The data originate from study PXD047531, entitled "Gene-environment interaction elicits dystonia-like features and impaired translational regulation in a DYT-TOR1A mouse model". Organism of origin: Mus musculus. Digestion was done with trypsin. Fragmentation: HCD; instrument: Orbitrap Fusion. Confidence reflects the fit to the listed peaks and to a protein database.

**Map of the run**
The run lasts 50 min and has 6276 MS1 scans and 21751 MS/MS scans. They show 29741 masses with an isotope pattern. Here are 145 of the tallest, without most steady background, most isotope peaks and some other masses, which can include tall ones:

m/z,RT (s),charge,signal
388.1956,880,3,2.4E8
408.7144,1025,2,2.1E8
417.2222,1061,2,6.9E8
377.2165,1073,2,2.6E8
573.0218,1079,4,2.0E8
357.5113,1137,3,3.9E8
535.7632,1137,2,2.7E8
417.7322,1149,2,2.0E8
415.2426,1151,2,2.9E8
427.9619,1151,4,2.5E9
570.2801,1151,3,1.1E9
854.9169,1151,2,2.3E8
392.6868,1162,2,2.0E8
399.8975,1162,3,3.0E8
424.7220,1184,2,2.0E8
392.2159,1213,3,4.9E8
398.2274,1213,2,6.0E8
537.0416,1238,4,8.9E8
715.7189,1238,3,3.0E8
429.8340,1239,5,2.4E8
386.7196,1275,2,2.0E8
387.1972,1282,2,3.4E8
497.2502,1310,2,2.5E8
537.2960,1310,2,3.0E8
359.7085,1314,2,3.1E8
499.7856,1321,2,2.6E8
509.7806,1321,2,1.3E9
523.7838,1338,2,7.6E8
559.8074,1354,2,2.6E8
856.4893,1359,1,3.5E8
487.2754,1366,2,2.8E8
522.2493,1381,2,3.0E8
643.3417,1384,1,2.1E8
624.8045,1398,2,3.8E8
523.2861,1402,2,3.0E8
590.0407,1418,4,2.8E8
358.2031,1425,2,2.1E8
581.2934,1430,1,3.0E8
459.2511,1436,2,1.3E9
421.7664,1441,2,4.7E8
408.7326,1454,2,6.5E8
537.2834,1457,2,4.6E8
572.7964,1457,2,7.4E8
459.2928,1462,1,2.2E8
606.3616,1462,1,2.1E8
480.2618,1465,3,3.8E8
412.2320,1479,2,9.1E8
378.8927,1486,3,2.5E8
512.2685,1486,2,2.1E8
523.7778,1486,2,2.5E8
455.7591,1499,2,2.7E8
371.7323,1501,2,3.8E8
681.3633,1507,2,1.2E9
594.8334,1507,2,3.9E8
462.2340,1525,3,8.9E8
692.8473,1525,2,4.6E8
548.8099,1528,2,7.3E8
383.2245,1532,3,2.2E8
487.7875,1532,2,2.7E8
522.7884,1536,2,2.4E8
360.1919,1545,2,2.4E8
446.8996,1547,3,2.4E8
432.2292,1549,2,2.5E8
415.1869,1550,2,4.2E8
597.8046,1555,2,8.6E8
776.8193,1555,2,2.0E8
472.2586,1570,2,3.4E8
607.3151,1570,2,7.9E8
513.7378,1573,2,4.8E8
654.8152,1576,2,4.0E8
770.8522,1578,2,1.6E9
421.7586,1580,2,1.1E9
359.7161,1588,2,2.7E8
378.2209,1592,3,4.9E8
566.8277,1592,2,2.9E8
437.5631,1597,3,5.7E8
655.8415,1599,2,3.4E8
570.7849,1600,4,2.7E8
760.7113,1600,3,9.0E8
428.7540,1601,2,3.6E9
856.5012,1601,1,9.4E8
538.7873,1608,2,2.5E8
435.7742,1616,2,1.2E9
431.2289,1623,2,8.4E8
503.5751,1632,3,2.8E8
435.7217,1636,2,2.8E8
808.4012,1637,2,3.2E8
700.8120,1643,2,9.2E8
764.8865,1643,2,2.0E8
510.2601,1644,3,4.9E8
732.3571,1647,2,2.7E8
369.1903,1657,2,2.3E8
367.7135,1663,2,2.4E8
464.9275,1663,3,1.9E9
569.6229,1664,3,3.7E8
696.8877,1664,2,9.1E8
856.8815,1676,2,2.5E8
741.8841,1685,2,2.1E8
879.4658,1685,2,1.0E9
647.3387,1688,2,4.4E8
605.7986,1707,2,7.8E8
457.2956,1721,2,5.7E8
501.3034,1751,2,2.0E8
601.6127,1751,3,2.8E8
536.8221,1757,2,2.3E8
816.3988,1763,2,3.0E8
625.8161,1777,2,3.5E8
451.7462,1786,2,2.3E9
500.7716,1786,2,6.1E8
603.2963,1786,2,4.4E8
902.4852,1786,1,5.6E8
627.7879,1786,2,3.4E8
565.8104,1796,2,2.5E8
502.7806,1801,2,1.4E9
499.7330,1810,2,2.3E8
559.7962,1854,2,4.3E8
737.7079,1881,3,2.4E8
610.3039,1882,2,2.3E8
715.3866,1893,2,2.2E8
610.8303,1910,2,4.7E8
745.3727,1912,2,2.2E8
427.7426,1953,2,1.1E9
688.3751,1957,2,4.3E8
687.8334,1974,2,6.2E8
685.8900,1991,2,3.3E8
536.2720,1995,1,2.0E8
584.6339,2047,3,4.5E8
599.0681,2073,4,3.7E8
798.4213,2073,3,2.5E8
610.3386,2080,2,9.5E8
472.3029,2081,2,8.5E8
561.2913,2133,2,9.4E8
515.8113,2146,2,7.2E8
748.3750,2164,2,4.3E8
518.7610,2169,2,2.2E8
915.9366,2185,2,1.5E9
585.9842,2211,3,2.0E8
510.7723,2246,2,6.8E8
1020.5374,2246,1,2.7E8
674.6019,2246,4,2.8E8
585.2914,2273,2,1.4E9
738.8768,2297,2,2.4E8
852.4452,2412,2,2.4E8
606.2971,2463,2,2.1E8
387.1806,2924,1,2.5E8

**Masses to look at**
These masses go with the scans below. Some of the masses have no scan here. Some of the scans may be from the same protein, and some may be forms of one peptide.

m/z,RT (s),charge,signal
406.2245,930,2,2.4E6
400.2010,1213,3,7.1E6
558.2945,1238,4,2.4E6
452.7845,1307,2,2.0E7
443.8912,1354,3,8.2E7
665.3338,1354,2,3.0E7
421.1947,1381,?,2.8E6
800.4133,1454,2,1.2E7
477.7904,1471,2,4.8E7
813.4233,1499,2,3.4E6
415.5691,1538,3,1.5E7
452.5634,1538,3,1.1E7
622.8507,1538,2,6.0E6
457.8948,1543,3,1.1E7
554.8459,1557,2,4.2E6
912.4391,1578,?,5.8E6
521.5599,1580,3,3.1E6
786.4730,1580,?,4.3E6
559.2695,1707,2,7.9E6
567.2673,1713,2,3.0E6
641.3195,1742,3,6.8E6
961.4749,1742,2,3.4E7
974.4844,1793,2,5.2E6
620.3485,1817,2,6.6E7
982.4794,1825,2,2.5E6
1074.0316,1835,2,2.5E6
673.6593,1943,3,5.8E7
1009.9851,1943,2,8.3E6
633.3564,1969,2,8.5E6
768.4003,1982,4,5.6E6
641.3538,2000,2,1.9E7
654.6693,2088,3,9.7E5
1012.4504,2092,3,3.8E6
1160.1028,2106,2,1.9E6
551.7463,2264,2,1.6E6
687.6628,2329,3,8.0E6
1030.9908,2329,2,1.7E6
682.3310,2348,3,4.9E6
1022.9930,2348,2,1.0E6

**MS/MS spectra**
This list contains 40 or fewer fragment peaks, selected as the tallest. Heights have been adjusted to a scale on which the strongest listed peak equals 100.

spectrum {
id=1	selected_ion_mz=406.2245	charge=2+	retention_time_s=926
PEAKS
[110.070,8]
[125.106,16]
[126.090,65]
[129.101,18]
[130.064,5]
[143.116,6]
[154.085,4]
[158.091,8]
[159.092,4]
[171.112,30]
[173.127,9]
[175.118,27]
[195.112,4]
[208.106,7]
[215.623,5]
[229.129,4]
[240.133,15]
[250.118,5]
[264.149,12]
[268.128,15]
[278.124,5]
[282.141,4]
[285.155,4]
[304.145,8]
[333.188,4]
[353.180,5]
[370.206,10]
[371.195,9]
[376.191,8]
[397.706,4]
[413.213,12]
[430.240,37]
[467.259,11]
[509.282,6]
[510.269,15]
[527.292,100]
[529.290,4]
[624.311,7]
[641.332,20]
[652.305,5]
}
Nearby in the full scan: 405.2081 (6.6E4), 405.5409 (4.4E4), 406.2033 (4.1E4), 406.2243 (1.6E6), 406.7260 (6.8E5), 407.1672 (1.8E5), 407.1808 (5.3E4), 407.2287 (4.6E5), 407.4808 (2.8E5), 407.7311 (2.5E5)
Ranked matches: {"(+42.01)-KNPPSAR": "95%"}
Protein: Microtubule-associated protein RP/EB family member 3 (Mapre3, Q6PER3)
Fragment matches:
175.118 → y1
333.188 → y3
430.240 → y4
215.623 → y4 2+
527.292 → y5
264.149 → y5 2+
641.332 → y6
171.112 → b1
285.155 → b2
240.133 → b4 2+
158.091 → y1-NH3
229.129 → y2-NH3
413.213 → y4-NH3
509.282 → y5-H2O
510.269 → y5-NH3
624.311 → y6-NH3
268.128 → b2-NH3
143.116 → a1
397.706 → precursor-NH3 2+
195.112 → internal PP
282.141 → internal PPS
353.180 → internal PPSA

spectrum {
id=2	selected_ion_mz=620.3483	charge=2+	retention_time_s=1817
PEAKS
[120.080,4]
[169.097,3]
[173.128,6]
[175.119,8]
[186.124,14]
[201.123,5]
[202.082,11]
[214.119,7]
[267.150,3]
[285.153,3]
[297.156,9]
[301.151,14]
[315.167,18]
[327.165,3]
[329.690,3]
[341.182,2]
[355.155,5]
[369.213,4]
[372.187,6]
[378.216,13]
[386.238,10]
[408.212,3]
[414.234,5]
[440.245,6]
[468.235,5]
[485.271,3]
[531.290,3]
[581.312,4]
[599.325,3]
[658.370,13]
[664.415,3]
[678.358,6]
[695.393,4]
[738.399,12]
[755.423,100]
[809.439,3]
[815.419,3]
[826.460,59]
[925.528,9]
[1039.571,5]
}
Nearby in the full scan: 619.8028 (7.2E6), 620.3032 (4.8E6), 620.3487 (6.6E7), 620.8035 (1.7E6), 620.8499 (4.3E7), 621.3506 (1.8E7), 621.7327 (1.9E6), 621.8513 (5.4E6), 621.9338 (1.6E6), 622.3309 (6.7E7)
Ranked matches: {"LSNVAPPC(+57.02)ILR": "99%"}
Protein: Microtubule-associated protein RP/EB family member 3 (Mapre3, Q6PER3)
Fragment matches:
175.119 → y1
658.370 → y5
329.690 → y5 2+
755.423 → y6
378.216 → y6 2+
826.460 → y7
925.528 → y8
1039.571 → y9
201.123 → b2
315.167 → b3
414.234 → b4
485.271 → b5
738.399 → y6-NH3
809.439 → y7-NH3
297.156 → b3-H2O
173.128 → a2
386.238 → a4
169.097 → internal AP
186.124 → internal NV-CO
202.082 → internal SN
214.119 → internal NV
301.151 → internal SNV
372.187 → internal SNVA
581.312 → internal PPC(+57.02)IL

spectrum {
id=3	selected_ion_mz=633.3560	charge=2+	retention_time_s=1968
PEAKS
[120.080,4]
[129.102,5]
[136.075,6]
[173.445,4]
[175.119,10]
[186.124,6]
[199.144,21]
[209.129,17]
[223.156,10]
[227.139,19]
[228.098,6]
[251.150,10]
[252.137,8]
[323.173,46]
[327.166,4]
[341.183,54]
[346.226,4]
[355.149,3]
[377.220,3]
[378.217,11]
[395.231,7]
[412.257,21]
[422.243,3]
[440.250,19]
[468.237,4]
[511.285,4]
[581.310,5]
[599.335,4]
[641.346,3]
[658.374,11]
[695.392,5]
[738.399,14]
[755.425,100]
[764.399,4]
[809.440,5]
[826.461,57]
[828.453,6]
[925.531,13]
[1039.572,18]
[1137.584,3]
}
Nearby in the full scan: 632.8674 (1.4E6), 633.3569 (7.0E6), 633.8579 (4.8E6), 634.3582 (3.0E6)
Compared with scan 2, the neutral mass is about 26.02 Da heavier. Recurring here: scan 2's y1, y5, y6, y6 2+, y7, y8 and y9. Moved by the same mass: scan 2's b2 to 227.139, b3 to 341.183, b4 to 440.250, b5 to 511.285.
Ranked matches: {"(+26.02)-LSNVAPPC(+57.02)ILR": "90%"}
Protein: Microtubule-associated protein RP/EB family member 3 (Mapre3, Q6PER3)
Fragment matches:
175.119 → y1
658.374 → y5
755.425 → y6
378.217 → y6 2+
826.461 → y7
925.531 → y8
1039.572 → y9
227.139 → b2
341.183 → b3
440.250 → b4
511.285 → b5
641.346 → y5-NH3
738.399 → y6-NH3
809.440 → y7-NH3
209.129 → b2-H2O
323.173 → b3-H2O
422.243 → b4-H2O
199.144 → a2
412.257 → a4
581.310 → internal PPC(+57.02)IL

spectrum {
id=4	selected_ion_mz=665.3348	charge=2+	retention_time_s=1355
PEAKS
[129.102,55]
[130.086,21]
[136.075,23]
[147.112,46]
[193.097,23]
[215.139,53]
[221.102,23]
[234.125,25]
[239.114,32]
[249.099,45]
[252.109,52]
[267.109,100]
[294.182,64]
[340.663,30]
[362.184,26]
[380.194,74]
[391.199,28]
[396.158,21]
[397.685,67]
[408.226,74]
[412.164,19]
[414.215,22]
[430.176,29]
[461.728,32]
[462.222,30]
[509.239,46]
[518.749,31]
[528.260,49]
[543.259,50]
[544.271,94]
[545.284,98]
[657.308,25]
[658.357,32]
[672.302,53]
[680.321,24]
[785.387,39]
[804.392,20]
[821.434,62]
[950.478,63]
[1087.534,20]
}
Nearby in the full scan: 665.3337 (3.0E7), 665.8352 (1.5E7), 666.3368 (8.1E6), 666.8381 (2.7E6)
Ranked matches: {"LEHEYIHNFK": "99%"}
Protein: Microtubule-associated protein RP/EB family member 3 (Mapre3, Q6PER3) (or a close relative)
Fragment matches:
147.112 → y1
294.182 → y2
408.226 → y3
545.284 → y4
821.434 → y6
950.478 → y7
1087.534 → y8
544.271 → y8 2+
380.194 → b3
509.239 → b4
672.302 → b5
785.387 → b6
461.728 → b7 2+
518.749 → b8 2+
129.102 → y1-H2O
130.086 → y1-NH3
391.199 → y3-NH3
528.260 → y4-NH3
362.184 → b3-H2O
215.139 → a2
239.114 → internal EH-CO
249.099 → internal EH-H2O
252.109 → internal HN
267.109 → internal EH
412.164 → internal HEY-H2O
414.215 → internal YIH
430.176 → internal HEY
543.259 → internal HEYI
136.075 → Y immonium

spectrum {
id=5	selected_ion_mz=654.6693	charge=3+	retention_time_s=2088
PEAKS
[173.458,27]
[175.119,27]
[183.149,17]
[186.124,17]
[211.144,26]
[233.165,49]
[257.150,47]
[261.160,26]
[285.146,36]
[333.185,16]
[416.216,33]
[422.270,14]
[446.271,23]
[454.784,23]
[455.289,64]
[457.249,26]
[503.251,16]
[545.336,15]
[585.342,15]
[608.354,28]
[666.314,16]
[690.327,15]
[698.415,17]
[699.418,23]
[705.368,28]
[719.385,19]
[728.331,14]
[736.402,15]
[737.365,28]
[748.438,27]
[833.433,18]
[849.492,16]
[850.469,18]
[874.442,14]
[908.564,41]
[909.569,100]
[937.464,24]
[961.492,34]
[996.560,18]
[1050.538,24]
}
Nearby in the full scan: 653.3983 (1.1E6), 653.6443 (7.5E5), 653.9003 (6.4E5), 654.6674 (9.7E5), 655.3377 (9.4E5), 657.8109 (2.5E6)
Ranked matches: {"GKFQDNFEFIQWFKK": "90%"}
Protein: Microtubule-associated protein RP/EB family member 3 (Mapre3, Q6PER3)
Fragment matches:
422.270 → y3
608.354 → y4
736.402 → y5
849.492 → y6
996.560 → y7
186.124 → b2
333.185 → b3
690.327 → b6
719.385 → y5-NH3

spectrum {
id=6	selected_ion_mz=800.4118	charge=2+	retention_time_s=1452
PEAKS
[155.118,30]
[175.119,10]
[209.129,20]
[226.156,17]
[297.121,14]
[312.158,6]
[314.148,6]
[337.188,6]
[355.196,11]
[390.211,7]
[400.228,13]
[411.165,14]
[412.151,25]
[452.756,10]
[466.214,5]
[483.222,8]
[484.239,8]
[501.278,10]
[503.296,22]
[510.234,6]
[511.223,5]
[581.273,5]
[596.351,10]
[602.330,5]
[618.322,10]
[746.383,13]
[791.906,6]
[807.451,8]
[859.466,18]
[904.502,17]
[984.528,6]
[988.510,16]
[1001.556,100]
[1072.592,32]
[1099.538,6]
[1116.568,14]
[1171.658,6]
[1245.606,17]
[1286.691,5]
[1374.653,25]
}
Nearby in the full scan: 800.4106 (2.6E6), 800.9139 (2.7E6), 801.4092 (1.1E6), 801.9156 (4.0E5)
Ranked matches: {"QGQDVAPPPNPVPQR": "90%"}
Protein: a variant or close relative of Microtubule-associated protein RP/EB family member 3 (Mapre3, Q6PER3)
Fragment matches:
175.119 → y1
400.228 → y3
596.351 → y5
807.451 → y7
904.502 → y8
452.756 → y8 2+
1001.556 → y9
501.278 → y9 2+
1072.592 → y10
1171.658 → y11
1286.691 → y12
314.148 → b3
984.528 → y9-NH3
297.121 → b3-NH3
411.165 → b4-H2O
412.151 → b4-NH3
510.234 → b5-H2O
511.223 → b5-NH3
581.273 → b6-H2O
791.906 → precursor-NH3 2+
602.330 → internal PPPNPV

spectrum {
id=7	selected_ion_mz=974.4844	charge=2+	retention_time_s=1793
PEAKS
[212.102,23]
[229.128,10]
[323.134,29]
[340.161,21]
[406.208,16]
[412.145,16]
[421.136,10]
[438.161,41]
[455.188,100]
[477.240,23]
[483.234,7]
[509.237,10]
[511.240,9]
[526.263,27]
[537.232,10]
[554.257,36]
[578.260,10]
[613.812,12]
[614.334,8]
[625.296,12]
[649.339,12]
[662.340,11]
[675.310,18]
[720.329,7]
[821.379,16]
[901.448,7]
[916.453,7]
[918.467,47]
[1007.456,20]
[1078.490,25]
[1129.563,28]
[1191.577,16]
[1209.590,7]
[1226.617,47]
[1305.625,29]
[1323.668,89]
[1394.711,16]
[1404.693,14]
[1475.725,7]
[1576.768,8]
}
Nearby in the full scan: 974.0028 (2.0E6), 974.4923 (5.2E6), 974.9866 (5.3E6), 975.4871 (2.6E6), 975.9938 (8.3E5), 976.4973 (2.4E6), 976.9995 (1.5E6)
Ranked matches: {"(+26.02)-QGQDVAPPPNPGDQIFNK": "90%"}
Protein: Microtubule-associated protein RP/EB family member 3 (Mapre3, Q6PER3)
Fragment matches:
918.467 → y8
1129.563 → y10
1226.617 → y11
613.812 → y11 2+
1323.668 → y12
662.340 → y12 2+
1394.711 → y13
212.102 → b2
340.161 → b3
455.188 → b4
554.257 → b5
625.296 → b6
916.453 → b9
901.448 → y8-NH3
1209.590 → y11-NH3
323.134 → b3-NH3
438.161 → b4-NH3
537.232 → b5-NH3
526.263 → a5
406.208 → internal PPPN
578.260 → internal PPNPGD

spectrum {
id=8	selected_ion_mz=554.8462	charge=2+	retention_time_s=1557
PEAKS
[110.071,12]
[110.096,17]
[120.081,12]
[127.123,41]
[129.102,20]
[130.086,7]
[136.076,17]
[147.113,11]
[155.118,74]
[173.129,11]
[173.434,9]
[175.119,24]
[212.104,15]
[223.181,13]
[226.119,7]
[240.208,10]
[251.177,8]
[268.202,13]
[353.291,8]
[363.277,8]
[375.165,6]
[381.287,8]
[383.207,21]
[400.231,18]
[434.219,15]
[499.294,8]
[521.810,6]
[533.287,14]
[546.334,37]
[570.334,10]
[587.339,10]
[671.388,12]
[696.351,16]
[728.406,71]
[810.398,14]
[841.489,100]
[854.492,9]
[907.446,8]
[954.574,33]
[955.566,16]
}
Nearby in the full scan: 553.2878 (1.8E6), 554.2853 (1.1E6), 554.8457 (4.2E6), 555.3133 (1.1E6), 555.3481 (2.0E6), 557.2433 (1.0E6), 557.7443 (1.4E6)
Ranked matches: {"(+26.02)-KLIGTAVPQR": "90%"}
Protein: Microtubule-associated protein RP/EB family member 3 (Mapre3, Q6PER3)
Fragment matches:
175.119 → y1
400.231 → y3
499.294 → y4
570.334 → y5
671.388 → y6
728.406 → y7
841.489 → y8
954.574 → y9
155.118 → b1
268.202 → b2
381.287 → b3
383.207 → y3-NH3
251.177 → b2-NH3
363.277 → b3-H2O
127.123 → a1
240.208 → a2
353.291 → a3
546.334 → precursor-NH3 2+
226.119 → internal PQ

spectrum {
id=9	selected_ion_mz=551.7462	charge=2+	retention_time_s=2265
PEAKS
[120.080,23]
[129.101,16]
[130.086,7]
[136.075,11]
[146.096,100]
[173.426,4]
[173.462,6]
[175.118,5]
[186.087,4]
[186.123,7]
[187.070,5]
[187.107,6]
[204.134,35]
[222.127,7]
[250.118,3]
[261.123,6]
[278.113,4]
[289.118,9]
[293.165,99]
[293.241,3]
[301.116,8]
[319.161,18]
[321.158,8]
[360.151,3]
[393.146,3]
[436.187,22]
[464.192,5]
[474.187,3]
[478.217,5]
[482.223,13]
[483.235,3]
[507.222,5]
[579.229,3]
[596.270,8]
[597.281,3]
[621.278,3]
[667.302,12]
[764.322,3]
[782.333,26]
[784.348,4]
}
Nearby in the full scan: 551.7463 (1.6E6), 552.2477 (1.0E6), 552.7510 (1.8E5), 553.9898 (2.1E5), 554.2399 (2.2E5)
Ranked matches: {"(+26.02)-FFDANYDGK": "85%"}
Protein: Microtubule-associated protein RP/EB family member 3 (Mapre3, Q6PER3) (or a close relative)
Fragment matches:
204.134 → y2
319.161 → y3
482.223 → y4
596.270 → y5
667.302 → y6
782.333 → y7
321.158 → b2
436.187 → b3
507.222 → b4
129.101 → y1-H2O
130.086 → y1-NH3
186.123 → y2-H2O
187.107 → y2-NH3
764.322 → y7-H2O
146.096 → a1
293.165 → a2
186.087 → internal AN
187.070 → internal DA
250.118 → internal NY-CO
278.113 → internal NY
301.116 → internal DAN
120.080 → F immonium
136.075 → Y immonium

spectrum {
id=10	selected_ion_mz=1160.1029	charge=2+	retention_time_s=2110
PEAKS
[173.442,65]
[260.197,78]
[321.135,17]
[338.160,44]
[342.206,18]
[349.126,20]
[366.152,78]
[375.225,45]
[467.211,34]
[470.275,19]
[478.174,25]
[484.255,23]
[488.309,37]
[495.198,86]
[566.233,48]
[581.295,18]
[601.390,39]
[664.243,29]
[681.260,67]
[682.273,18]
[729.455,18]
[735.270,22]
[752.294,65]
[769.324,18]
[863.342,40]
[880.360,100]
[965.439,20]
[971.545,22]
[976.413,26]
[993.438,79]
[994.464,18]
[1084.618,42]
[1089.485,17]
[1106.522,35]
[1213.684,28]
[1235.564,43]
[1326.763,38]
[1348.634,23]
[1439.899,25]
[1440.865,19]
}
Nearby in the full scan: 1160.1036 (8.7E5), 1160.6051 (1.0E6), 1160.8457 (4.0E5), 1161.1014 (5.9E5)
Ranked matches: {"NGGHEADAQILELNQQLLDLK": "99%"}
Protein: Microtubule-associated protein RP/EB family member 3 (Mapre3, Q6PER3)
Fragment matches:
260.197 → y2
375.225 → y3
488.309 → y4
601.390 → y5
729.455 → y6
971.545 → y8
1213.684 → y10
1326.763 → y11
366.152 → b4
495.198 → b5
566.233 → b6
681.260 → b7
752.294 → b8
880.360 → b9
993.438 → b10
1106.522 → b11
1235.564 → b12
1348.634 → b13
349.126 → b4-NH3
478.174 → b5-NH3
735.270 → b8-NH3
976.413 → b10-NH3
1089.485 → b11-NH3
338.160 → a4
965.439 → a10
484.255 → internal LNQQ

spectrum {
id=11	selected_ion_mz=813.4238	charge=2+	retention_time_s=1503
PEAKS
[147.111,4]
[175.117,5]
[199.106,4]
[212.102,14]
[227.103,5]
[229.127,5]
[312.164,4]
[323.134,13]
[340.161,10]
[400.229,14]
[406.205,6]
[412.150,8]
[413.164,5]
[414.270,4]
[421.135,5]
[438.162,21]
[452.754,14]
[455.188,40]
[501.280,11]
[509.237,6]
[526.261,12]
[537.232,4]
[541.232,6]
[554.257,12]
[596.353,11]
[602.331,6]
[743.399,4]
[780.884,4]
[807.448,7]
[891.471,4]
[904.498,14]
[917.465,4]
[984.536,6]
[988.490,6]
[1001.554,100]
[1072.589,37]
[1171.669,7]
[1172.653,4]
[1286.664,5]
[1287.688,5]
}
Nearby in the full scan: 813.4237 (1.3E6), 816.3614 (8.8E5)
Compared with scan 6, the neutral mass is about 26.02 Da heavier. Recurring here: scan 6's y5, y7, y8, y8 2+, y9, y9 2+, y10 and y11.
Ranked matches: {"(+26.02)-QGQDVAPPPNPVPQR": "90%"}
Protein: a variant or close relative of Microtubule-associated protein RP/EB family member 3 (Mapre3, Q6PER3)
Fragment matches:
175.117 → y1
400.229 → y3
596.353 → y5
807.448 → y7
904.498 → y8
452.754 → y8 2+
1001.554 → y9
501.280 → y9 2+
1072.589 → y10
1171.669 → y11
212.102 → b2
340.161 → b3
455.188 → b4
554.257 → b5
984.536 → y9-NH3
323.134 → b3-NH3
438.162 → b4-NH3
537.232 → b5-NH3
312.164 → a3
526.261 → a5
406.205 → internal PPPN
602.331 → internal PPPNPV

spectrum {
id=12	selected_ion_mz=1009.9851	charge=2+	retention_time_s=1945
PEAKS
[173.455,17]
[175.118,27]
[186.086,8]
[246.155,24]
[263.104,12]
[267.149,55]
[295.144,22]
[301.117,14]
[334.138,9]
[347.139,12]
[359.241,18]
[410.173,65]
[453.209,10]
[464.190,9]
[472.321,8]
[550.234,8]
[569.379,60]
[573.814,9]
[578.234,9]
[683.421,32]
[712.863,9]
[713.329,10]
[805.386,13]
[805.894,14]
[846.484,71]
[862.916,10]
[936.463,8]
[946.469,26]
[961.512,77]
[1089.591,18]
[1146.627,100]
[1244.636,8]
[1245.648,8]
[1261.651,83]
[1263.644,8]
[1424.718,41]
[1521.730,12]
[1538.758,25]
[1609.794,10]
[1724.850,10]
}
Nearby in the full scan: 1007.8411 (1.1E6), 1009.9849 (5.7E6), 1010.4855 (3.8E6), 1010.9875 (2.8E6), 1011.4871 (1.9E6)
Ranked matches: {"FFDANYDGKDYNPLLAR": "99%"}
Protein: Microtubule-associated protein RP/EB family member 3 (Mapre3, Q6PER3)
Fragment matches:
175.118 → y1
246.155 → y2
359.241 → y3
472.321 → y4
569.379 → y5
683.421 → y6
846.484 → y7
961.512 → y8
1089.591 → y9
1146.627 → y10
573.814 → y10 2+
1261.651 → y11
1424.718 → y12
712.863 → y12 2+
1538.758 → y13
1609.794 → y14
1724.850 → y15
862.916 → y15 2+
936.463 → y16 2+
295.144 → b2
410.173 → b3
1244.636 → y11-NH3
1521.730 → y13-NH3
578.234 → b5-NH3
267.149 → a2
186.086 → internal AN
263.104 → internal FD
301.117 → internal DAN
334.138 → internal FDA
1245.648 → y11-NH3 isotope

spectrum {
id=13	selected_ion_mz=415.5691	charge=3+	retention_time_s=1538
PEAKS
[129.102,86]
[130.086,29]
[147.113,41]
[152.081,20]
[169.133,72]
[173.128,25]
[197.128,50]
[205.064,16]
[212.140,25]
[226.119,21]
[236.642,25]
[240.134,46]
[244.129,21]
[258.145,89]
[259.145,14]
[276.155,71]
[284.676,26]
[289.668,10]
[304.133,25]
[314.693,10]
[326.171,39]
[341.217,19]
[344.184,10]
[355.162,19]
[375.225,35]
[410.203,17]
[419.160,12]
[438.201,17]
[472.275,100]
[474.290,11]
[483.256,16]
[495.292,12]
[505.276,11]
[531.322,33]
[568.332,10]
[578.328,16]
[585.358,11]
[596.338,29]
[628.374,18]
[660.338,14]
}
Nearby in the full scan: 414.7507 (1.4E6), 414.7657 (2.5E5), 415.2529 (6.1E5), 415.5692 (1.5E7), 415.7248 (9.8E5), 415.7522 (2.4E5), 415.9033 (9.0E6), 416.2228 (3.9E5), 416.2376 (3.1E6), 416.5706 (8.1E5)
Ranked matches: {"M(+15.99)GVDKIIPVEK": "99%"}
Protein: Microtubule-associated protein RP/EB family member 3 (Mapre3, Q6PER3)
Fragment matches:
147.113 → y1
276.155 → y2
375.225 → y3
472.275 → y4
236.642 → y4 2+
585.358 → y5
205.064 → b2
304.133 → b3
419.160 → b4
660.338 → b6
129.102 → y1-H2O
130.086 → y1-NH3
258.145 → y2-H2O
568.332 → y5-NH3
341.217 → y6-NH3 2+
240.134 → b3-CH4SO
355.162 → b4-CH4SO
483.256 → b5-CH4SO
596.338 → b6-CH4SO
169.133 → internal PV-CO
197.128 → internal PV
244.129 → internal DK
326.171 → internal PVE

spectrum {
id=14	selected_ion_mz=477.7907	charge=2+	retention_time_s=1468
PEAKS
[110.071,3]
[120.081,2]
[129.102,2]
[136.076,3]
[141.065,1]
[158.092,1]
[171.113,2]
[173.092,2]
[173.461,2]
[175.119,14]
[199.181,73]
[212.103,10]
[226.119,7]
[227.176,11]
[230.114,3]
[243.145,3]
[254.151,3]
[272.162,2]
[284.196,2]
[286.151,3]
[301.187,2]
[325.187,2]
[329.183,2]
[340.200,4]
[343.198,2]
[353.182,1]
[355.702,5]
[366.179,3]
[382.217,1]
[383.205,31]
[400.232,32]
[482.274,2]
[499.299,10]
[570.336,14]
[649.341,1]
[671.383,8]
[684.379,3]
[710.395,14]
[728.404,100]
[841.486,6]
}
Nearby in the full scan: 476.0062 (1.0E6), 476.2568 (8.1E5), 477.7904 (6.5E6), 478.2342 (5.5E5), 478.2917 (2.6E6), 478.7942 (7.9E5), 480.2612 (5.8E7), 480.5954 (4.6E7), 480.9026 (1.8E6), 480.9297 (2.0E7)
Against scan 8, the neutral mass is about 154.11 Da lighter. Shared peaks include that scan's y1, y3, y4, y5, y6, y7 and y8. Shifted by that mass: that scan's b3 to 227.176 (b2 here).
Ranked matches: {"LIGTAVPQR": "99%"}
Protein: Microtubule-associated protein RP/EB family member 3 (Mapre3, Q6PER3)
Fragment matches:
175.119 → y1
400.232 → y3
499.299 → y4
570.336 → y5
671.383 → y6
728.404 → y7
841.486 → y8
227.176 → b2
284.196 → b3
158.092 → y1-NH3
286.151 → y2-NH3
382.217 → y3-H2O
383.205 → y3-NH3
482.274 → y4-NH3
710.395 → y7-H2O
355.702 → y7-H2O 2+
199.181 → a2
171.113 → internal IG
173.092 → internal TA
212.103 → internal GTA-H2O
226.119 → internal PQ
230.114 → internal GTA
254.151 → internal IGT-H2O
272.162 → internal IGT
325.187 → internal VPQ
329.183 → internal GTAV
343.198 → internal IGTA

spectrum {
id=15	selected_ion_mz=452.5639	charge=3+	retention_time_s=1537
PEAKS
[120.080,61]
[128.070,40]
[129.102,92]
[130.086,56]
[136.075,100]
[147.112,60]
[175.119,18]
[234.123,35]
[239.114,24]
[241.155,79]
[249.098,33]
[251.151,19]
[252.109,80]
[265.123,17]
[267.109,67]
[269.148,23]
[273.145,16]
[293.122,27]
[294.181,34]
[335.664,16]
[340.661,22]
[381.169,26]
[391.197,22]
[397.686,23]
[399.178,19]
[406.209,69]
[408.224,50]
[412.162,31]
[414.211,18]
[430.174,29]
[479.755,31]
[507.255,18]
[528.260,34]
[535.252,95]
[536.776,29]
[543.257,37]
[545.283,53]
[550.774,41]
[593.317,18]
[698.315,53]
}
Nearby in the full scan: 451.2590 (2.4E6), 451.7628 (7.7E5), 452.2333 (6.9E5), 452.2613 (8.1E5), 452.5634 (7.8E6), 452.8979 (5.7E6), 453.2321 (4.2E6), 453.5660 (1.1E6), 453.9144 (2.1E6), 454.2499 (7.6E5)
Relative to scan 4, the neutral mass is about 26.01 Da heavier. Recurring here: scan 4's y1, y2, y3 and y4. Moved by the same mass: that scan's b3 to 406.209, b4 to 535.252, b5 to 698.315.
Ranked matches: {"(+26.02)-LEHEYIHNFK": "85%"}
Protein: Microtubule-associated protein RP/EB family member 3 (Mapre3, Q6PER3) (or a close relative)
Fragment matches:
147.112 → y1
294.181 → y2
408.224 → y3
545.283 → y4
273.145 → y4 2+
269.148 → b2
406.209 → b3
535.252 → b4
698.315 → b5
129.102 → y1-H2O
130.086 → y1-NH3
391.197 → y3-NH3
528.260 → y4-NH3
241.155 → a2
507.255 → a4
239.114 → internal EH-CO
249.098 → internal EH-H2O
251.151 → internal IH
252.109 → internal HN
267.109 → internal EH
399.178 → internal HNF
412.162 → internal HEY-H2O
414.211 → internal YIH
430.174 → internal HEY
543.257 → internal HEYI
120.080 → F immonium
136.075 → Y immonium

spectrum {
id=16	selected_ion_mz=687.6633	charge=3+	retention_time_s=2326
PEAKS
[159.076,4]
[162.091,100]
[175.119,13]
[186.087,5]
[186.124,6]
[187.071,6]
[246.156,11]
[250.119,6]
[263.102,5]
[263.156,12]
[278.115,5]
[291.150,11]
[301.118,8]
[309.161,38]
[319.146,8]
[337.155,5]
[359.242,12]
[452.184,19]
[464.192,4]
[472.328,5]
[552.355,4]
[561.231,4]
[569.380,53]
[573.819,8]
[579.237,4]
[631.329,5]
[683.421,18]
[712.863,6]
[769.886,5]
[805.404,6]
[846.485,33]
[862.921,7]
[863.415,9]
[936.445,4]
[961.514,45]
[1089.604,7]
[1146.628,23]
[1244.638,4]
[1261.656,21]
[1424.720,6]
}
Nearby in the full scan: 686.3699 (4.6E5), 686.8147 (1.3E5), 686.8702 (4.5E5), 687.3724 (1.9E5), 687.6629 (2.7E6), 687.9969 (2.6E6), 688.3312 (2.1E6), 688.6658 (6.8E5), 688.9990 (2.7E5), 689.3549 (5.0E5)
Relative to scan 12, the neutral mass is about 42.01 Da heavier. Shared peaks include that scan's y9, y10, y10 2+, y11, y12, y12 2+, y15 2+ and y16 2+. Moved by the same mass: that scan's b2 to 337.155, b3 to 452.184.
Ranked matches: {"(+42.01)-FFDANYDGKDYNPLLAR": "99%"}
Protein: Microtubule-associated protein RP/EB family member 3 (Mapre3, Q6PER3)
Fragment matches:
175.119 → y1
246.156 → y2
359.242 → y3
472.328 → y4
569.380 → y5
683.421 → y6
846.485 → y7
961.514 → y8
1089.604 → y9
1146.628 → y10
573.819 → y10 2+
1261.656 → y11
631.329 → y11 2+
1424.720 → y12
712.863 → y12 2+
769.886 → y13 2+
805.404 → y14 2+
862.921 → y15 2+
936.445 → y16 2+
337.155 → b2
452.184 → b3
552.355 → y5-NH3
1244.638 → y11-NH3
319.146 → b2-H2O
162.091 → a1
309.161 → a2
159.076 → internal DA-CO
186.087 → internal AN
186.124 → internal GK
187.071 → internal DA
250.119 → internal NY-CO
263.102 → internal FD
278.115 → internal NY
863.415 → y15 2+ isotope

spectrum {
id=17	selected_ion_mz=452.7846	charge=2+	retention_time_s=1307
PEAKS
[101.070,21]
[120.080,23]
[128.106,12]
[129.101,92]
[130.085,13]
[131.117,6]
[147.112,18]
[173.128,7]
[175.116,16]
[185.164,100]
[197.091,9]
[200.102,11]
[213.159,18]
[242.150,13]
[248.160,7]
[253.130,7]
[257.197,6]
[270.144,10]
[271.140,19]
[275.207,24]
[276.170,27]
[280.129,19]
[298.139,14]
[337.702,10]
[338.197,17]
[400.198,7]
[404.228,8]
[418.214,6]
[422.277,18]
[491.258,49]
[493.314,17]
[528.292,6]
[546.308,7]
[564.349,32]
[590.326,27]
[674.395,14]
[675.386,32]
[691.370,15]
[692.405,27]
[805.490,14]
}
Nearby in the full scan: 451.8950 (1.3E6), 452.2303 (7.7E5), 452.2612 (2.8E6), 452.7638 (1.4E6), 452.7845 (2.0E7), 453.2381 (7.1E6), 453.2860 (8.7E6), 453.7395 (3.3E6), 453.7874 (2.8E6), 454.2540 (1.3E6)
Ranked matches: {"VLQAAFKK": "99%"}
Protein: Microtubule-associated protein RP/EB family member 3 (Mapre3, Q6PER3)
Fragment matches:
147.112 → y1
275.207 → y2
422.277 → y3
493.314 → y4
564.349 → y5
692.405 → y6
805.490 → y7
213.159 → b2
129.101 → y1-H2O
130.085 → y1-NH3
257.197 → y2-H2O
675.386 → y6-NH3
338.197 → y6-NH3 2+
185.164 → a2
200.102 → internal QA
242.150 → internal LQ
271.140 → internal QAA
276.170 → internal FK
101.070 → Q immonium
120.080 → F immonium

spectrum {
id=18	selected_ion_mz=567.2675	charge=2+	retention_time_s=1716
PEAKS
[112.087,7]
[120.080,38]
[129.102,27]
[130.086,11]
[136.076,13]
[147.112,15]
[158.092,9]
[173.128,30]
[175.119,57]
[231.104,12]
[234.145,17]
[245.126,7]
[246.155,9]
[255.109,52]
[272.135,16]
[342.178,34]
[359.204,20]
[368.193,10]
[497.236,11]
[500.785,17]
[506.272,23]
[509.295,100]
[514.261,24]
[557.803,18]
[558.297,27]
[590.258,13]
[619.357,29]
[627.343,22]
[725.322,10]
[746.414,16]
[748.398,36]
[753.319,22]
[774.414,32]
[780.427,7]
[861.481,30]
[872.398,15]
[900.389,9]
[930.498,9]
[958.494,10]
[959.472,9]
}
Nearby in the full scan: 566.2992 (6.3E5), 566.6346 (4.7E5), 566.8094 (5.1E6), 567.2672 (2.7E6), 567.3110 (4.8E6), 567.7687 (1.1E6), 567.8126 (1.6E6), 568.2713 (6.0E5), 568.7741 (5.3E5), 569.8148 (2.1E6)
Ranked matches: unidentified

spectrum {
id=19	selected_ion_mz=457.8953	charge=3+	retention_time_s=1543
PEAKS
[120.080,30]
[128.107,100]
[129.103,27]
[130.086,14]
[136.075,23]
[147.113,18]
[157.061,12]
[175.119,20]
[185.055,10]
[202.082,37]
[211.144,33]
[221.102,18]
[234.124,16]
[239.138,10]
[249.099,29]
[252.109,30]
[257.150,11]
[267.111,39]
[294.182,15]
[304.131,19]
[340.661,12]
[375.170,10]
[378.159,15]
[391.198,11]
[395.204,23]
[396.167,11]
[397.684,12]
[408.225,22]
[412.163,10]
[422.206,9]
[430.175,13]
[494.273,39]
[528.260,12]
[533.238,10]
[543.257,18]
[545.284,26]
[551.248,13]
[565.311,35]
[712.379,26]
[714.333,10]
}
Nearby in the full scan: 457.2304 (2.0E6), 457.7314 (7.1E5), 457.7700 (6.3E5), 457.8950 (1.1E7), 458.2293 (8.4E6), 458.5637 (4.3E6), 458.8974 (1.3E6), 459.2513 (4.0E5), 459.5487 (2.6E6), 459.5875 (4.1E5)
Against scan 4, the neutral mass is about 42.01 Da heavier. Shared peaks include scan 4's y1, y2, y3 and y4. Moved by the same mass: scan 4's b3 to 422.206, b4 to 551.248.
Ranked matches: {"(+42.01)-LEHEYIHNFK": "85%"}
Protein: Microtubule-associated protein RP/EB family member 3 (Mapre3, Q6PER3) (or a close relative)
Fragment matches:
147.113 → y1
294.182 → y2
408.225 → y3
545.284 → y4
422.206 → b3
551.248 → b4
129.103 → y1-H2O
130.086 → y1-NH3
391.198 → y3-NH3
528.260 → y4-NH3
533.238 → b4-H2O
128.107 → a1
257.150 → a2
412.163 → internal HEY-H2O
430.175 → internal HEY
543.257 → internal HEYI
120.080 → F immonium
136.075 → Y immonium

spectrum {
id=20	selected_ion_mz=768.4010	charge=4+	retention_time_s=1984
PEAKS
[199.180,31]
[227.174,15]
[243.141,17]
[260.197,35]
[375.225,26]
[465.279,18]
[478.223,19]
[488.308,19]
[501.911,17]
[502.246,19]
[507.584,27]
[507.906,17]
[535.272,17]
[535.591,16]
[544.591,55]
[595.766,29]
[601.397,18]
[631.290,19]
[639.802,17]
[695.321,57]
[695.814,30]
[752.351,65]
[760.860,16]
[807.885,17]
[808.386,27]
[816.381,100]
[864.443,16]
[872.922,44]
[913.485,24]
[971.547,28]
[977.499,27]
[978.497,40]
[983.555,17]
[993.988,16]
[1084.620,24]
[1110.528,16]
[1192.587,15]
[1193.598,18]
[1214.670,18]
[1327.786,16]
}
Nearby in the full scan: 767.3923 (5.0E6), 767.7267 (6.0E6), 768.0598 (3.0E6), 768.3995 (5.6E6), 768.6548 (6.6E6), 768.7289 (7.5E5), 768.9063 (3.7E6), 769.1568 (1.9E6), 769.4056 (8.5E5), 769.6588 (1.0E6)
Against scan 10, this peptide measures about 751.38 Da heavier. Shared peaks include that scan's y2, y3, y4, y5 and y8.
Ranked matches: {"KNPPSARN(+0.98)GGHEADAQILELNQQLLDLK": "80%", "KN(+0.98)PPSARNGGHEADAQILELNQQLLDLK": "5%"}
Same sequence; the site is what is uncertain.
Protein: Microtubule-associated protein RP/EB family member 3 (Mapre3, Q6PER3)
Fragment matches, taking the likeliest candidate:
260.197 → y2
375.225 → y3
488.308 → y4
601.397 → y5
971.547 → y8
1084.620 → y9
243.141 → b2
478.223 → b14 3+
752.351 → b15 2+
501.911 → b15 3+
816.381 → b16 2+
544.591 → b16 3+
872.922 → b17 2+
993.988 → b19 2+
199.180 → internal IL-CO
227.174 → internal IL
502.246 → b15 3+ isotope

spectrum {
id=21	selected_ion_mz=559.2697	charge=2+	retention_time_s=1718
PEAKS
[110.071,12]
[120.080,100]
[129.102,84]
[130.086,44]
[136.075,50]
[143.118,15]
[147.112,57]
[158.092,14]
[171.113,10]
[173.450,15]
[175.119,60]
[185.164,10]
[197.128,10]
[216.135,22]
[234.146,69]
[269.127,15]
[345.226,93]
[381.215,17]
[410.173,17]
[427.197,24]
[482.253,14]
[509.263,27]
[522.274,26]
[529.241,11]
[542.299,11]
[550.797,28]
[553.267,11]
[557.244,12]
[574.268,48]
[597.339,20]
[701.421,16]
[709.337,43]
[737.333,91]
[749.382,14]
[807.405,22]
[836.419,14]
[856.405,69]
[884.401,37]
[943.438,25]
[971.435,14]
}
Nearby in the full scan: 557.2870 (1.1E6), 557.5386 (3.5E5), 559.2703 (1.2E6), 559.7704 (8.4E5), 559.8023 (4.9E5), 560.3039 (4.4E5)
Ranked matches: {"(+26.02)-ERDFYFSK": "40%"}
Protein: Microtubule-associated protein RP/EB family member 3 (Mapre3, Q6PER3), if the peptide is right
Fragment matches:
147.112 → y1
234.146 → y2
381.215 → y3
427.197 → b3
574.268 → b4
737.333 → b5
884.401 → b6
971.435 → b7
129.102 → y1-H2O
130.086 → y1-NH3
216.135 → y2-H2O
410.173 → b3-NH3
557.244 → b4-NH3
709.337 → a5
856.405 → a6
943.438 → a7
120.080 → F immonium
136.075 → Y immonium

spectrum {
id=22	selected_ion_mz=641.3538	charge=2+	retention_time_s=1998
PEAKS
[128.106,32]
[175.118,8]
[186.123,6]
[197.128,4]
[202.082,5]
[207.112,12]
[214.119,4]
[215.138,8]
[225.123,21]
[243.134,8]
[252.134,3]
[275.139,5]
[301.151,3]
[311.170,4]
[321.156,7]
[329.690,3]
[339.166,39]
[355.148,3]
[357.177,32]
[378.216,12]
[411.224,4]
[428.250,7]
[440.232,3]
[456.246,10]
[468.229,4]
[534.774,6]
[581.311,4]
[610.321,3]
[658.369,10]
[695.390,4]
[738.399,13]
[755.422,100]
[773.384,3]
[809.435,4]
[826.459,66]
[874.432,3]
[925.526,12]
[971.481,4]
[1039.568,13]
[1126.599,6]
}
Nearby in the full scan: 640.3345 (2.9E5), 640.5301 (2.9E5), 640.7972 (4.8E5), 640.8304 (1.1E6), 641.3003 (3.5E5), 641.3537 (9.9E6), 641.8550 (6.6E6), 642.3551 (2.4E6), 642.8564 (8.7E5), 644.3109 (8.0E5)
Against scan 2, the neutral mass is about 42.01 Da heavier. Shared peaks include scan 2's y1, y5, y5 2+, y6, y6 2+, y7, y8 and y9. Shifted by that mass: that scan's b2 to 243.134, b3 to 357.177, b4 to 456.246.
Ranked matches: {"(+42.01)-LSNVAPPC(+57.02)ILR": "90%"}
Protein: Microtubule-associated protein RP/EB family member 3 (Mapre3, Q6PER3)
Fragment matches:
175.118 → y1
658.369 → y5
329.690 → y5 2+
755.422 → y6
378.216 → y6 2+
826.459 → y7
925.526 → y8
1039.568 → y9
1126.599 → y10
243.134 → b2
357.177 → b3
456.246 → b4
738.399 → y6-NH3
809.435 → y7-NH3
225.123 → b2-H2O
339.166 → b3-H2O
128.106 → a1
215.138 → a2
428.250 → a4
186.123 → internal NV-CO
202.082 → internal SN
214.119 → internal NV
301.151 → internal SNV
468.229 → internal PPC(+57.02)I
581.311 → internal PPC(+57.02)IL

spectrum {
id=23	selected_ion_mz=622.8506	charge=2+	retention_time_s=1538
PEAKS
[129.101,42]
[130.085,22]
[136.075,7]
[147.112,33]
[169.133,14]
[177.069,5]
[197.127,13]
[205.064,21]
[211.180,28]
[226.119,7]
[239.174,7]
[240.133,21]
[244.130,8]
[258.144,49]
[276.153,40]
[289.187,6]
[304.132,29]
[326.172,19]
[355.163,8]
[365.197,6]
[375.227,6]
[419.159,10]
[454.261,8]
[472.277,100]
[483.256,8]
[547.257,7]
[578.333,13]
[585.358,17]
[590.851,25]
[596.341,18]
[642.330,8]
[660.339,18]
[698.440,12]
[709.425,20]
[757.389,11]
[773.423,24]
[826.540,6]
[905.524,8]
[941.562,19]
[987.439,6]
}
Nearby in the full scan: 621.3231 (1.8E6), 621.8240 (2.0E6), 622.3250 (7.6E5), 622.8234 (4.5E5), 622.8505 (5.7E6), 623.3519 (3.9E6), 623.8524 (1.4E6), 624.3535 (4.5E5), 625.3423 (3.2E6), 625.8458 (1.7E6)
Same neutral mass as scan 13, in a different charge state and at about the same time. Shared peaks include scan 13's b3, b4, b6, y1, y2, y3, y4 and y5.
Ranked matches: {"M(+15.99)GVDKIIPVEK": "99%"}
Protein: Microtubule-associated protein RP/EB family member 3 (Mapre3, Q6PER3)
Fragment matches:
147.112 → y1
276.153 → y2
375.227 → y3
472.277 → y4
585.358 → y5
698.440 → y6
826.540 → y7
941.562 → y8
205.064 → b2
304.132 → b3
419.159 → b4
547.257 → b5
660.339 → b6
773.423 → b7
129.101 → y1-H2O
130.085 → y1-NH3
258.144 → y2-H2O
454.261 → y4-H2O
240.133 → b3-CH4SO
355.163 → b4-CH4SO
483.256 → b5-CH4SO
596.341 → b6-CH4SO
642.330 → b6-H2O
709.425 → b7-CH4SO
177.069 → a2
590.851 → precursor-CH4SO 2+
169.133 → internal PV-CO
197.127 → internal PV
244.130 → internal DK
326.172 → internal PVE

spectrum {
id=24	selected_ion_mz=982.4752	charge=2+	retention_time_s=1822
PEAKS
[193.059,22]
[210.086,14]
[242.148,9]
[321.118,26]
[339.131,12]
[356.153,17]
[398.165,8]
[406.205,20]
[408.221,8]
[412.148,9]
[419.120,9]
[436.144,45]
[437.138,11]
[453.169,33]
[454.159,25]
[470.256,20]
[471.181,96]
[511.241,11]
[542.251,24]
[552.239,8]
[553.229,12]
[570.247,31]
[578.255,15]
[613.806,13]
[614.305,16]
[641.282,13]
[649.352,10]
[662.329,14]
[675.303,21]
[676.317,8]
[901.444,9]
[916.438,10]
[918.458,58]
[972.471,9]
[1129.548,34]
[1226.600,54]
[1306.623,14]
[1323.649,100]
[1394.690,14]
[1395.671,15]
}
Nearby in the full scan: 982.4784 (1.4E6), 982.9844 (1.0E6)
Ranked matches: {"(+42.01)-QGQDVAPPPNPGDQIFNK": "25%"}
Protein: Microtubule-associated protein RP/EB family member 3 (Mapre3, Q6PER3), if the peptide is right
Fragment matches:
408.221 → y3
649.352 → y5
918.458 → y8
1129.548 → y10
1226.600 → y11
613.806 → y11 2+
1323.649 → y12
662.329 → y12 2+
1394.690 → y13
356.153 → b3
471.181 → b4
570.247 → b5
641.282 → b6
901.444 → y8-NH3
1306.623 → y12-NH3
210.086 → b2-H2O
339.131 → b3-NH3
453.169 → b4-H2O
454.159 → b4-NH3
552.239 → b5-H2O
553.229 → b5-NH3
542.251 → a5
242.148 → internal QI
398.165 → internal PGDQ
406.205 → internal PPPN
578.255 → internal PPNPGD
614.305 → y11 2+ isotope

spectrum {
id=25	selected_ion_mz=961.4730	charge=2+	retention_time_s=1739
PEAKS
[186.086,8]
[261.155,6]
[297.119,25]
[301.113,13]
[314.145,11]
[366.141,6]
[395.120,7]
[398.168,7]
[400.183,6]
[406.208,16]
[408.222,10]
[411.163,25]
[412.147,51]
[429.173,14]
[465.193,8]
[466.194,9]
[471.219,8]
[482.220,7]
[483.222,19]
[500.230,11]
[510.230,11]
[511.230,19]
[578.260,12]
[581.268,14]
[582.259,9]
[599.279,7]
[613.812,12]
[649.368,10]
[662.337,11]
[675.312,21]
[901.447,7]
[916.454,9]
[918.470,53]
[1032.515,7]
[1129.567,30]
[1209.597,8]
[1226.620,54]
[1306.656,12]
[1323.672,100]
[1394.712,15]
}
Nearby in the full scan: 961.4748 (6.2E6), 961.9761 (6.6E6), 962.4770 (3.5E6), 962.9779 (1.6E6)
Compared with scan 7, this peptide measures about 26.02 Da lighter. Shared peaks include that scan's y8, y10, y11, y11 2+, y12, y12 2+ and y13. Moved by the same mass: scan 7's b3 to 314.145, b4 to 429.173, b6 to 599.279.
Ranked matches: {"QGQDVAPPPNPGDQIFNK": "99%"}
Protein: Microtubule-associated protein RP/EB family member 3 (Mapre3, Q6PER3)
Fragment matches:
261.155 → y2
408.222 → y3
649.368 → y5
918.470 → y8
1032.515 → y9
1129.567 → y10
1226.620 → y11
613.812 → y11 2+
1323.672 → y12
662.337 → y12 2+
1394.712 → y13
186.086 → b2
314.145 → b3
429.173 → b4
599.279 → b6
901.447 → y8-NH3
1209.597 → y11-NH3
1306.656 → y12-NH3
297.119 → b3-NH3
411.163 → b4-H2O
412.147 → b4-NH3
510.230 → b5-H2O
581.268 → b6-H2O
582.259 → b6-NH3
301.113 → internal GQD
398.168 → internal PGDQ
400.183 → internal GQDV
406.208 → internal PPPN
578.260 → internal PPNPGD

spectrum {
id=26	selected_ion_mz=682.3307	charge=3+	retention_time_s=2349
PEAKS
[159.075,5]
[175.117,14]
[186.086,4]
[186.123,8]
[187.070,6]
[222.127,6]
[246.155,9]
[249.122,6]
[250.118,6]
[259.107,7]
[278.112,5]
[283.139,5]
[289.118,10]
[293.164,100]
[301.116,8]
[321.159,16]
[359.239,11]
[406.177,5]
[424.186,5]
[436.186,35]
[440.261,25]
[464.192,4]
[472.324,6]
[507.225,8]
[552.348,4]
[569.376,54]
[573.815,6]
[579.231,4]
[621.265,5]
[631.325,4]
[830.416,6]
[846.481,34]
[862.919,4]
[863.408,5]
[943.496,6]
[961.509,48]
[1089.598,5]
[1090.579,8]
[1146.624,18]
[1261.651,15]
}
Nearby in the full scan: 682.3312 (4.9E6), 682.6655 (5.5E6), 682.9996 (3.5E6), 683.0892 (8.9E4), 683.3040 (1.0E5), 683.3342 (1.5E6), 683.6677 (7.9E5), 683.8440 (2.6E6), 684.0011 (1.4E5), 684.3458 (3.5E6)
Relative to scan 12, the neutral mass is about 26.01 Da heavier. Shared peaks include scan 12's y5, y7, y8, y9, y10, y10 2+, y11 and y15 2+. Moved by the same mass: that scan's b2 to 321.159, b3 to 436.186.
Ranked matches: {"(+26.02)-FFDANYDGKDYNPLLAR": "90%"}
Protein: Microtubule-associated protein RP/EB family member 3 (Mapre3, Q6PER3)
Fragment matches:
175.117 → y1
246.155 → y2
359.239 → y3
472.324 → y4
569.376 → y5
846.481 → y7
961.509 → y8
1089.598 → y9
1146.624 → y10
573.815 → y10 2+
1261.651 → y11
631.325 → y11 2+
862.919 → y15 2+
321.159 → b2
436.186 → b3
507.225 → b4
621.265 → b5
552.348 → y5-NH3
943.496 → y8-H2O
293.164 → a2
159.075 → internal DA-CO
186.086 → internal AN
186.123 → internal GK
187.070 → internal DA
250.118 → internal NY-CO
278.112 → internal NY
301.116 → internal DAN

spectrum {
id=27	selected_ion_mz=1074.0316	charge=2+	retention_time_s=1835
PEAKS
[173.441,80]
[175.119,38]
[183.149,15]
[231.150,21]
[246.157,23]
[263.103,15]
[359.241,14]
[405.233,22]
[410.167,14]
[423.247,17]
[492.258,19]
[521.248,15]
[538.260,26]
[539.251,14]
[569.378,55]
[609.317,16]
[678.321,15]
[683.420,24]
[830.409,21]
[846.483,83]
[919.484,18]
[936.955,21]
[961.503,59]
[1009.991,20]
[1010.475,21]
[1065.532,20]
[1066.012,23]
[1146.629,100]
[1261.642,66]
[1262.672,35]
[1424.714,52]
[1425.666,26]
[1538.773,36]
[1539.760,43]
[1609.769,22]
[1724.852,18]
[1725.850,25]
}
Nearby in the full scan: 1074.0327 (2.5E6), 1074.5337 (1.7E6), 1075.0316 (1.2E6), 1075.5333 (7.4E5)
Relative to scan 12, this peptide measures about 128.09 Da heavier. The peaks in common include that scan's y7, y8, y10, y11, y12, y13, y14 and y15. Moved by the same mass: scan 12's b2 to 423.247 (b3 here), b3 to 538.260 (b4 here).
Ranked matches: {"KFFDANYDGKDYNPLLAR": "99%"}
Protein: Microtubule-associated protein RP/EB family member 3 (Mapre3, Q6PER3)
Fragment matches:
175.119 → y1
246.157 → y2
359.241 → y3
569.378 → y5
683.420 → y6
846.483 → y7
961.503 → y8
1146.629 → y10
1261.642 → y11
1424.714 → y12
1538.773 → y13
1609.769 → y14
1724.852 → y15
1009.991 → y17 2+
423.247 → b3
538.260 → b4
405.233 → b3-H2O
521.248 → b4-NH3
1065.532 → precursor-NH3 2+
263.103 → internal FD
1725.850 → y15 isotope

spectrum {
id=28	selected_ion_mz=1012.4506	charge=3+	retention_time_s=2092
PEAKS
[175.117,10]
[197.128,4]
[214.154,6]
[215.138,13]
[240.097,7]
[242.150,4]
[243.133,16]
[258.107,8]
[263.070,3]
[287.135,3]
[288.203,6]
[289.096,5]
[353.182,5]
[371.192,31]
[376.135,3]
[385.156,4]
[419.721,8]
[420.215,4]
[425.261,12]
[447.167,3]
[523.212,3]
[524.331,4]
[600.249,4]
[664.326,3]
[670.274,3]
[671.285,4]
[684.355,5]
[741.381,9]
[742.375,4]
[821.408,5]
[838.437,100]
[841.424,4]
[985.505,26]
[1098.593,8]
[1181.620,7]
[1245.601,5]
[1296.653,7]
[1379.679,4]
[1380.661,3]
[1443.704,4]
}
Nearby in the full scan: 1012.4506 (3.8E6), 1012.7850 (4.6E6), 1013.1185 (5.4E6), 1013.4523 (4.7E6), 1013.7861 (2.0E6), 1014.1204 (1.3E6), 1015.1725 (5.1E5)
Ranked matches: {"IEQLC(+57.02)SGAAYC(+57.02)QFM(+15.99)DM(+15.99)LFPGC(+57.02)VHLR": "99%"}
Protein: Microtubule-associated protein RP/EB family member 3 (Mapre3, Q6PER3)
Fragment matches:
175.117 → y1
288.203 → y2
425.261 → y3
524.331 → y4
684.355 → y5
741.381 → y6
838.437 → y7
419.721 → y7 2+
985.505 → y8
1098.593 → y9
1245.601 → y10
243.133 → b2
371.192 → b3
821.408 → y7-NH3
1181.620 → y10-CH4SO
1296.653 → y11-CH4SO
353.182 → b3-H2O
215.138 → a2
214.154 → internal QL-CO
240.097 → internal EQ-H2O
242.150 → internal QL
258.107 → internal EQ
263.070 → internal M(+15.99)D
287.135 → internal SGAA
289.096 → internal C(+57.02)Q
664.326 → internal PGC(+57.02)VHL

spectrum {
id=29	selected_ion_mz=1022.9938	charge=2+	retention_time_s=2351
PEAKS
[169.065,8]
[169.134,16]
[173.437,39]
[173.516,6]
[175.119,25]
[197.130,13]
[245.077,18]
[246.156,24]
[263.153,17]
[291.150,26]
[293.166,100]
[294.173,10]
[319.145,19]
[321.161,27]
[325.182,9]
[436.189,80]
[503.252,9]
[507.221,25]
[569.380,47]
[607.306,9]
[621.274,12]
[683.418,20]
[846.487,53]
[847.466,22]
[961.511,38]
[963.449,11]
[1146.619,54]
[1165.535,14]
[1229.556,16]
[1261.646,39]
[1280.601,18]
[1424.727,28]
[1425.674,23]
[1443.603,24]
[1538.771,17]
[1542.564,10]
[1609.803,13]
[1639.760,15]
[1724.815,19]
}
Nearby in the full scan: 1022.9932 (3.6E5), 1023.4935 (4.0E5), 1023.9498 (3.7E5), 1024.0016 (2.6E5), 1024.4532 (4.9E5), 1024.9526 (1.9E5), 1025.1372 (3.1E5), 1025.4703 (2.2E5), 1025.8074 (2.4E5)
Same neutral mass as scan 26, in a different charge state and at about the same time. The peaks in common include that scan's b5, y1, y2, y5, y7, y8, y10 and y11.
Ranked matches: {"(+26.02)-FFDANYDGKDYNPLLAR": "90%"}
Protein: Microtubule-associated protein RP/EB family member 3 (Mapre3, Q6PER3)
Fragment matches:
175.119 → y1
246.156 → y2
569.380 → y5
683.418 → y6
846.487 → y7
961.511 → y8
1146.619 → y10
1261.646 → y11
1424.727 → y12
1538.771 → y13
1609.803 → y14
1724.815 → y15
321.161 → b2
436.189 → b3
507.221 → b4
621.274 → b5
293.166 → a2

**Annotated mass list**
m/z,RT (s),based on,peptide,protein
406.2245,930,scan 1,(+42.01)-KNPPSAR,Mapre3
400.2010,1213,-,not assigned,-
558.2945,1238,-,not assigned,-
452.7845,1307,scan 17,VLQAAFKK,Mapre3
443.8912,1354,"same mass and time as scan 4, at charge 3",LEHEYIHNFK,Mapre3 (or a close relative)
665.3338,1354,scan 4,LEHEYIHNFK,Mapre3 (or a close relative)
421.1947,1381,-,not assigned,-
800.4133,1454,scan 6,QGQDVAPPPNPVPQR,a variant or close relative of Mapre3
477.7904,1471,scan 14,LIGTAVPQR,Mapre3
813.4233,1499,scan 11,(+26.02)-QGQDVAPPPNPVPQR,a variant or close relative of Mapre3
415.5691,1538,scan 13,M(+15.99)GVDKIIPVEK,Mapre3
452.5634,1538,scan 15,(+26.02)-LEHEYIHNFK,Mapre3 (or a close relative)
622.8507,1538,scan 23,M(+15.99)GVDKIIPVEK,Mapre3
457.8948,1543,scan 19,(+42.01)-LEHEYIHNFK,Mapre3 (or a close relative)
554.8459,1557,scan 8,(+26.02)-KLIGTAVPQR,Mapre3
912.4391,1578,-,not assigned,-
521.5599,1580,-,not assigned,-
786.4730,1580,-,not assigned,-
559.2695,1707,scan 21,(+26.02)-ERDFYFSK (only a guess),"Mapre3, if the peptide is right"
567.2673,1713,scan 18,not assigned,-
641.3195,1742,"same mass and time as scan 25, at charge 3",QGQDVAPPPNPGDQIFNK,Mapre3
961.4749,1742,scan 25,QGQDVAPPPNPGDQIFNK,Mapre3
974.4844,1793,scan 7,(+26.02)-QGQDVAPPPNPGDQIFNK,Mapre3
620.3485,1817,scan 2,LSNVAPPC(+57.02)ILR,Mapre3
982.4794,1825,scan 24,(+42.01)-QGQDVAPPPNPGDQIFNK (only a guess),"Mapre3, if the peptide is right"
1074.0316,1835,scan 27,KFFDANYDGKDYNPLLAR,Mapre3
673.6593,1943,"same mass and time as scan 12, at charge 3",FFDANYDGKDYNPLLAR,Mapre3
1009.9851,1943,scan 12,FFDANYDGKDYNPLLAR,Mapre3
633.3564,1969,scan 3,(+26.02)-LSNVAPPC(+57.02)ILR,Mapre3
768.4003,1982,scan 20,KNPPSARN(+0.98)GGHEADAQILELNQQLLDLK (site uncertain),Mapre3
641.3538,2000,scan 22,(+42.01)-LSNVAPPC(+57.02)ILR,Mapre3
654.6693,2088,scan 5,GKFQDNFEFIQWFKK,Mapre3
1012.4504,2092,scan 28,IEQLC(+57.02)SGAAYC(+57.02)QFM(+15.99)DM(+15.99)LFPGC(+57.02)VHLR,Mapre3
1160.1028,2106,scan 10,NGGHEADAQILELNQQLLDLK,Mapre3
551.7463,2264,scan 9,(+26.02)-FFDANYDGK,Mapre3 (or a close relative)
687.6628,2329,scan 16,(+42.01)-FFDANYDGKDYNPLLAR,Mapre3
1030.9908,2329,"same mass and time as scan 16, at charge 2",(+42.01)-FFDANYDGKDYNPLLAR,Mapre3
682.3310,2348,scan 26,(+26.02)-FFDANYDGKDYNPLLAR,Mapre3
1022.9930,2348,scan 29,(+26.02)-FFDANYDGKDYNPLLAR,Mapre3

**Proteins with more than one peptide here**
- Scans 1, 2, 3, 4, 5, 6, 7, 8, 9, 10, 11, 12, 13, 14, 15, 16, 17, 19, 20, 22, 23, 25, 26, 27, 28 and 29: 16 peptides of Microtubule-associated protein RP/EB family member 3 (Mapre3, Q6PER3) or of its close relatives. Scans 21 and 24 may belong here too.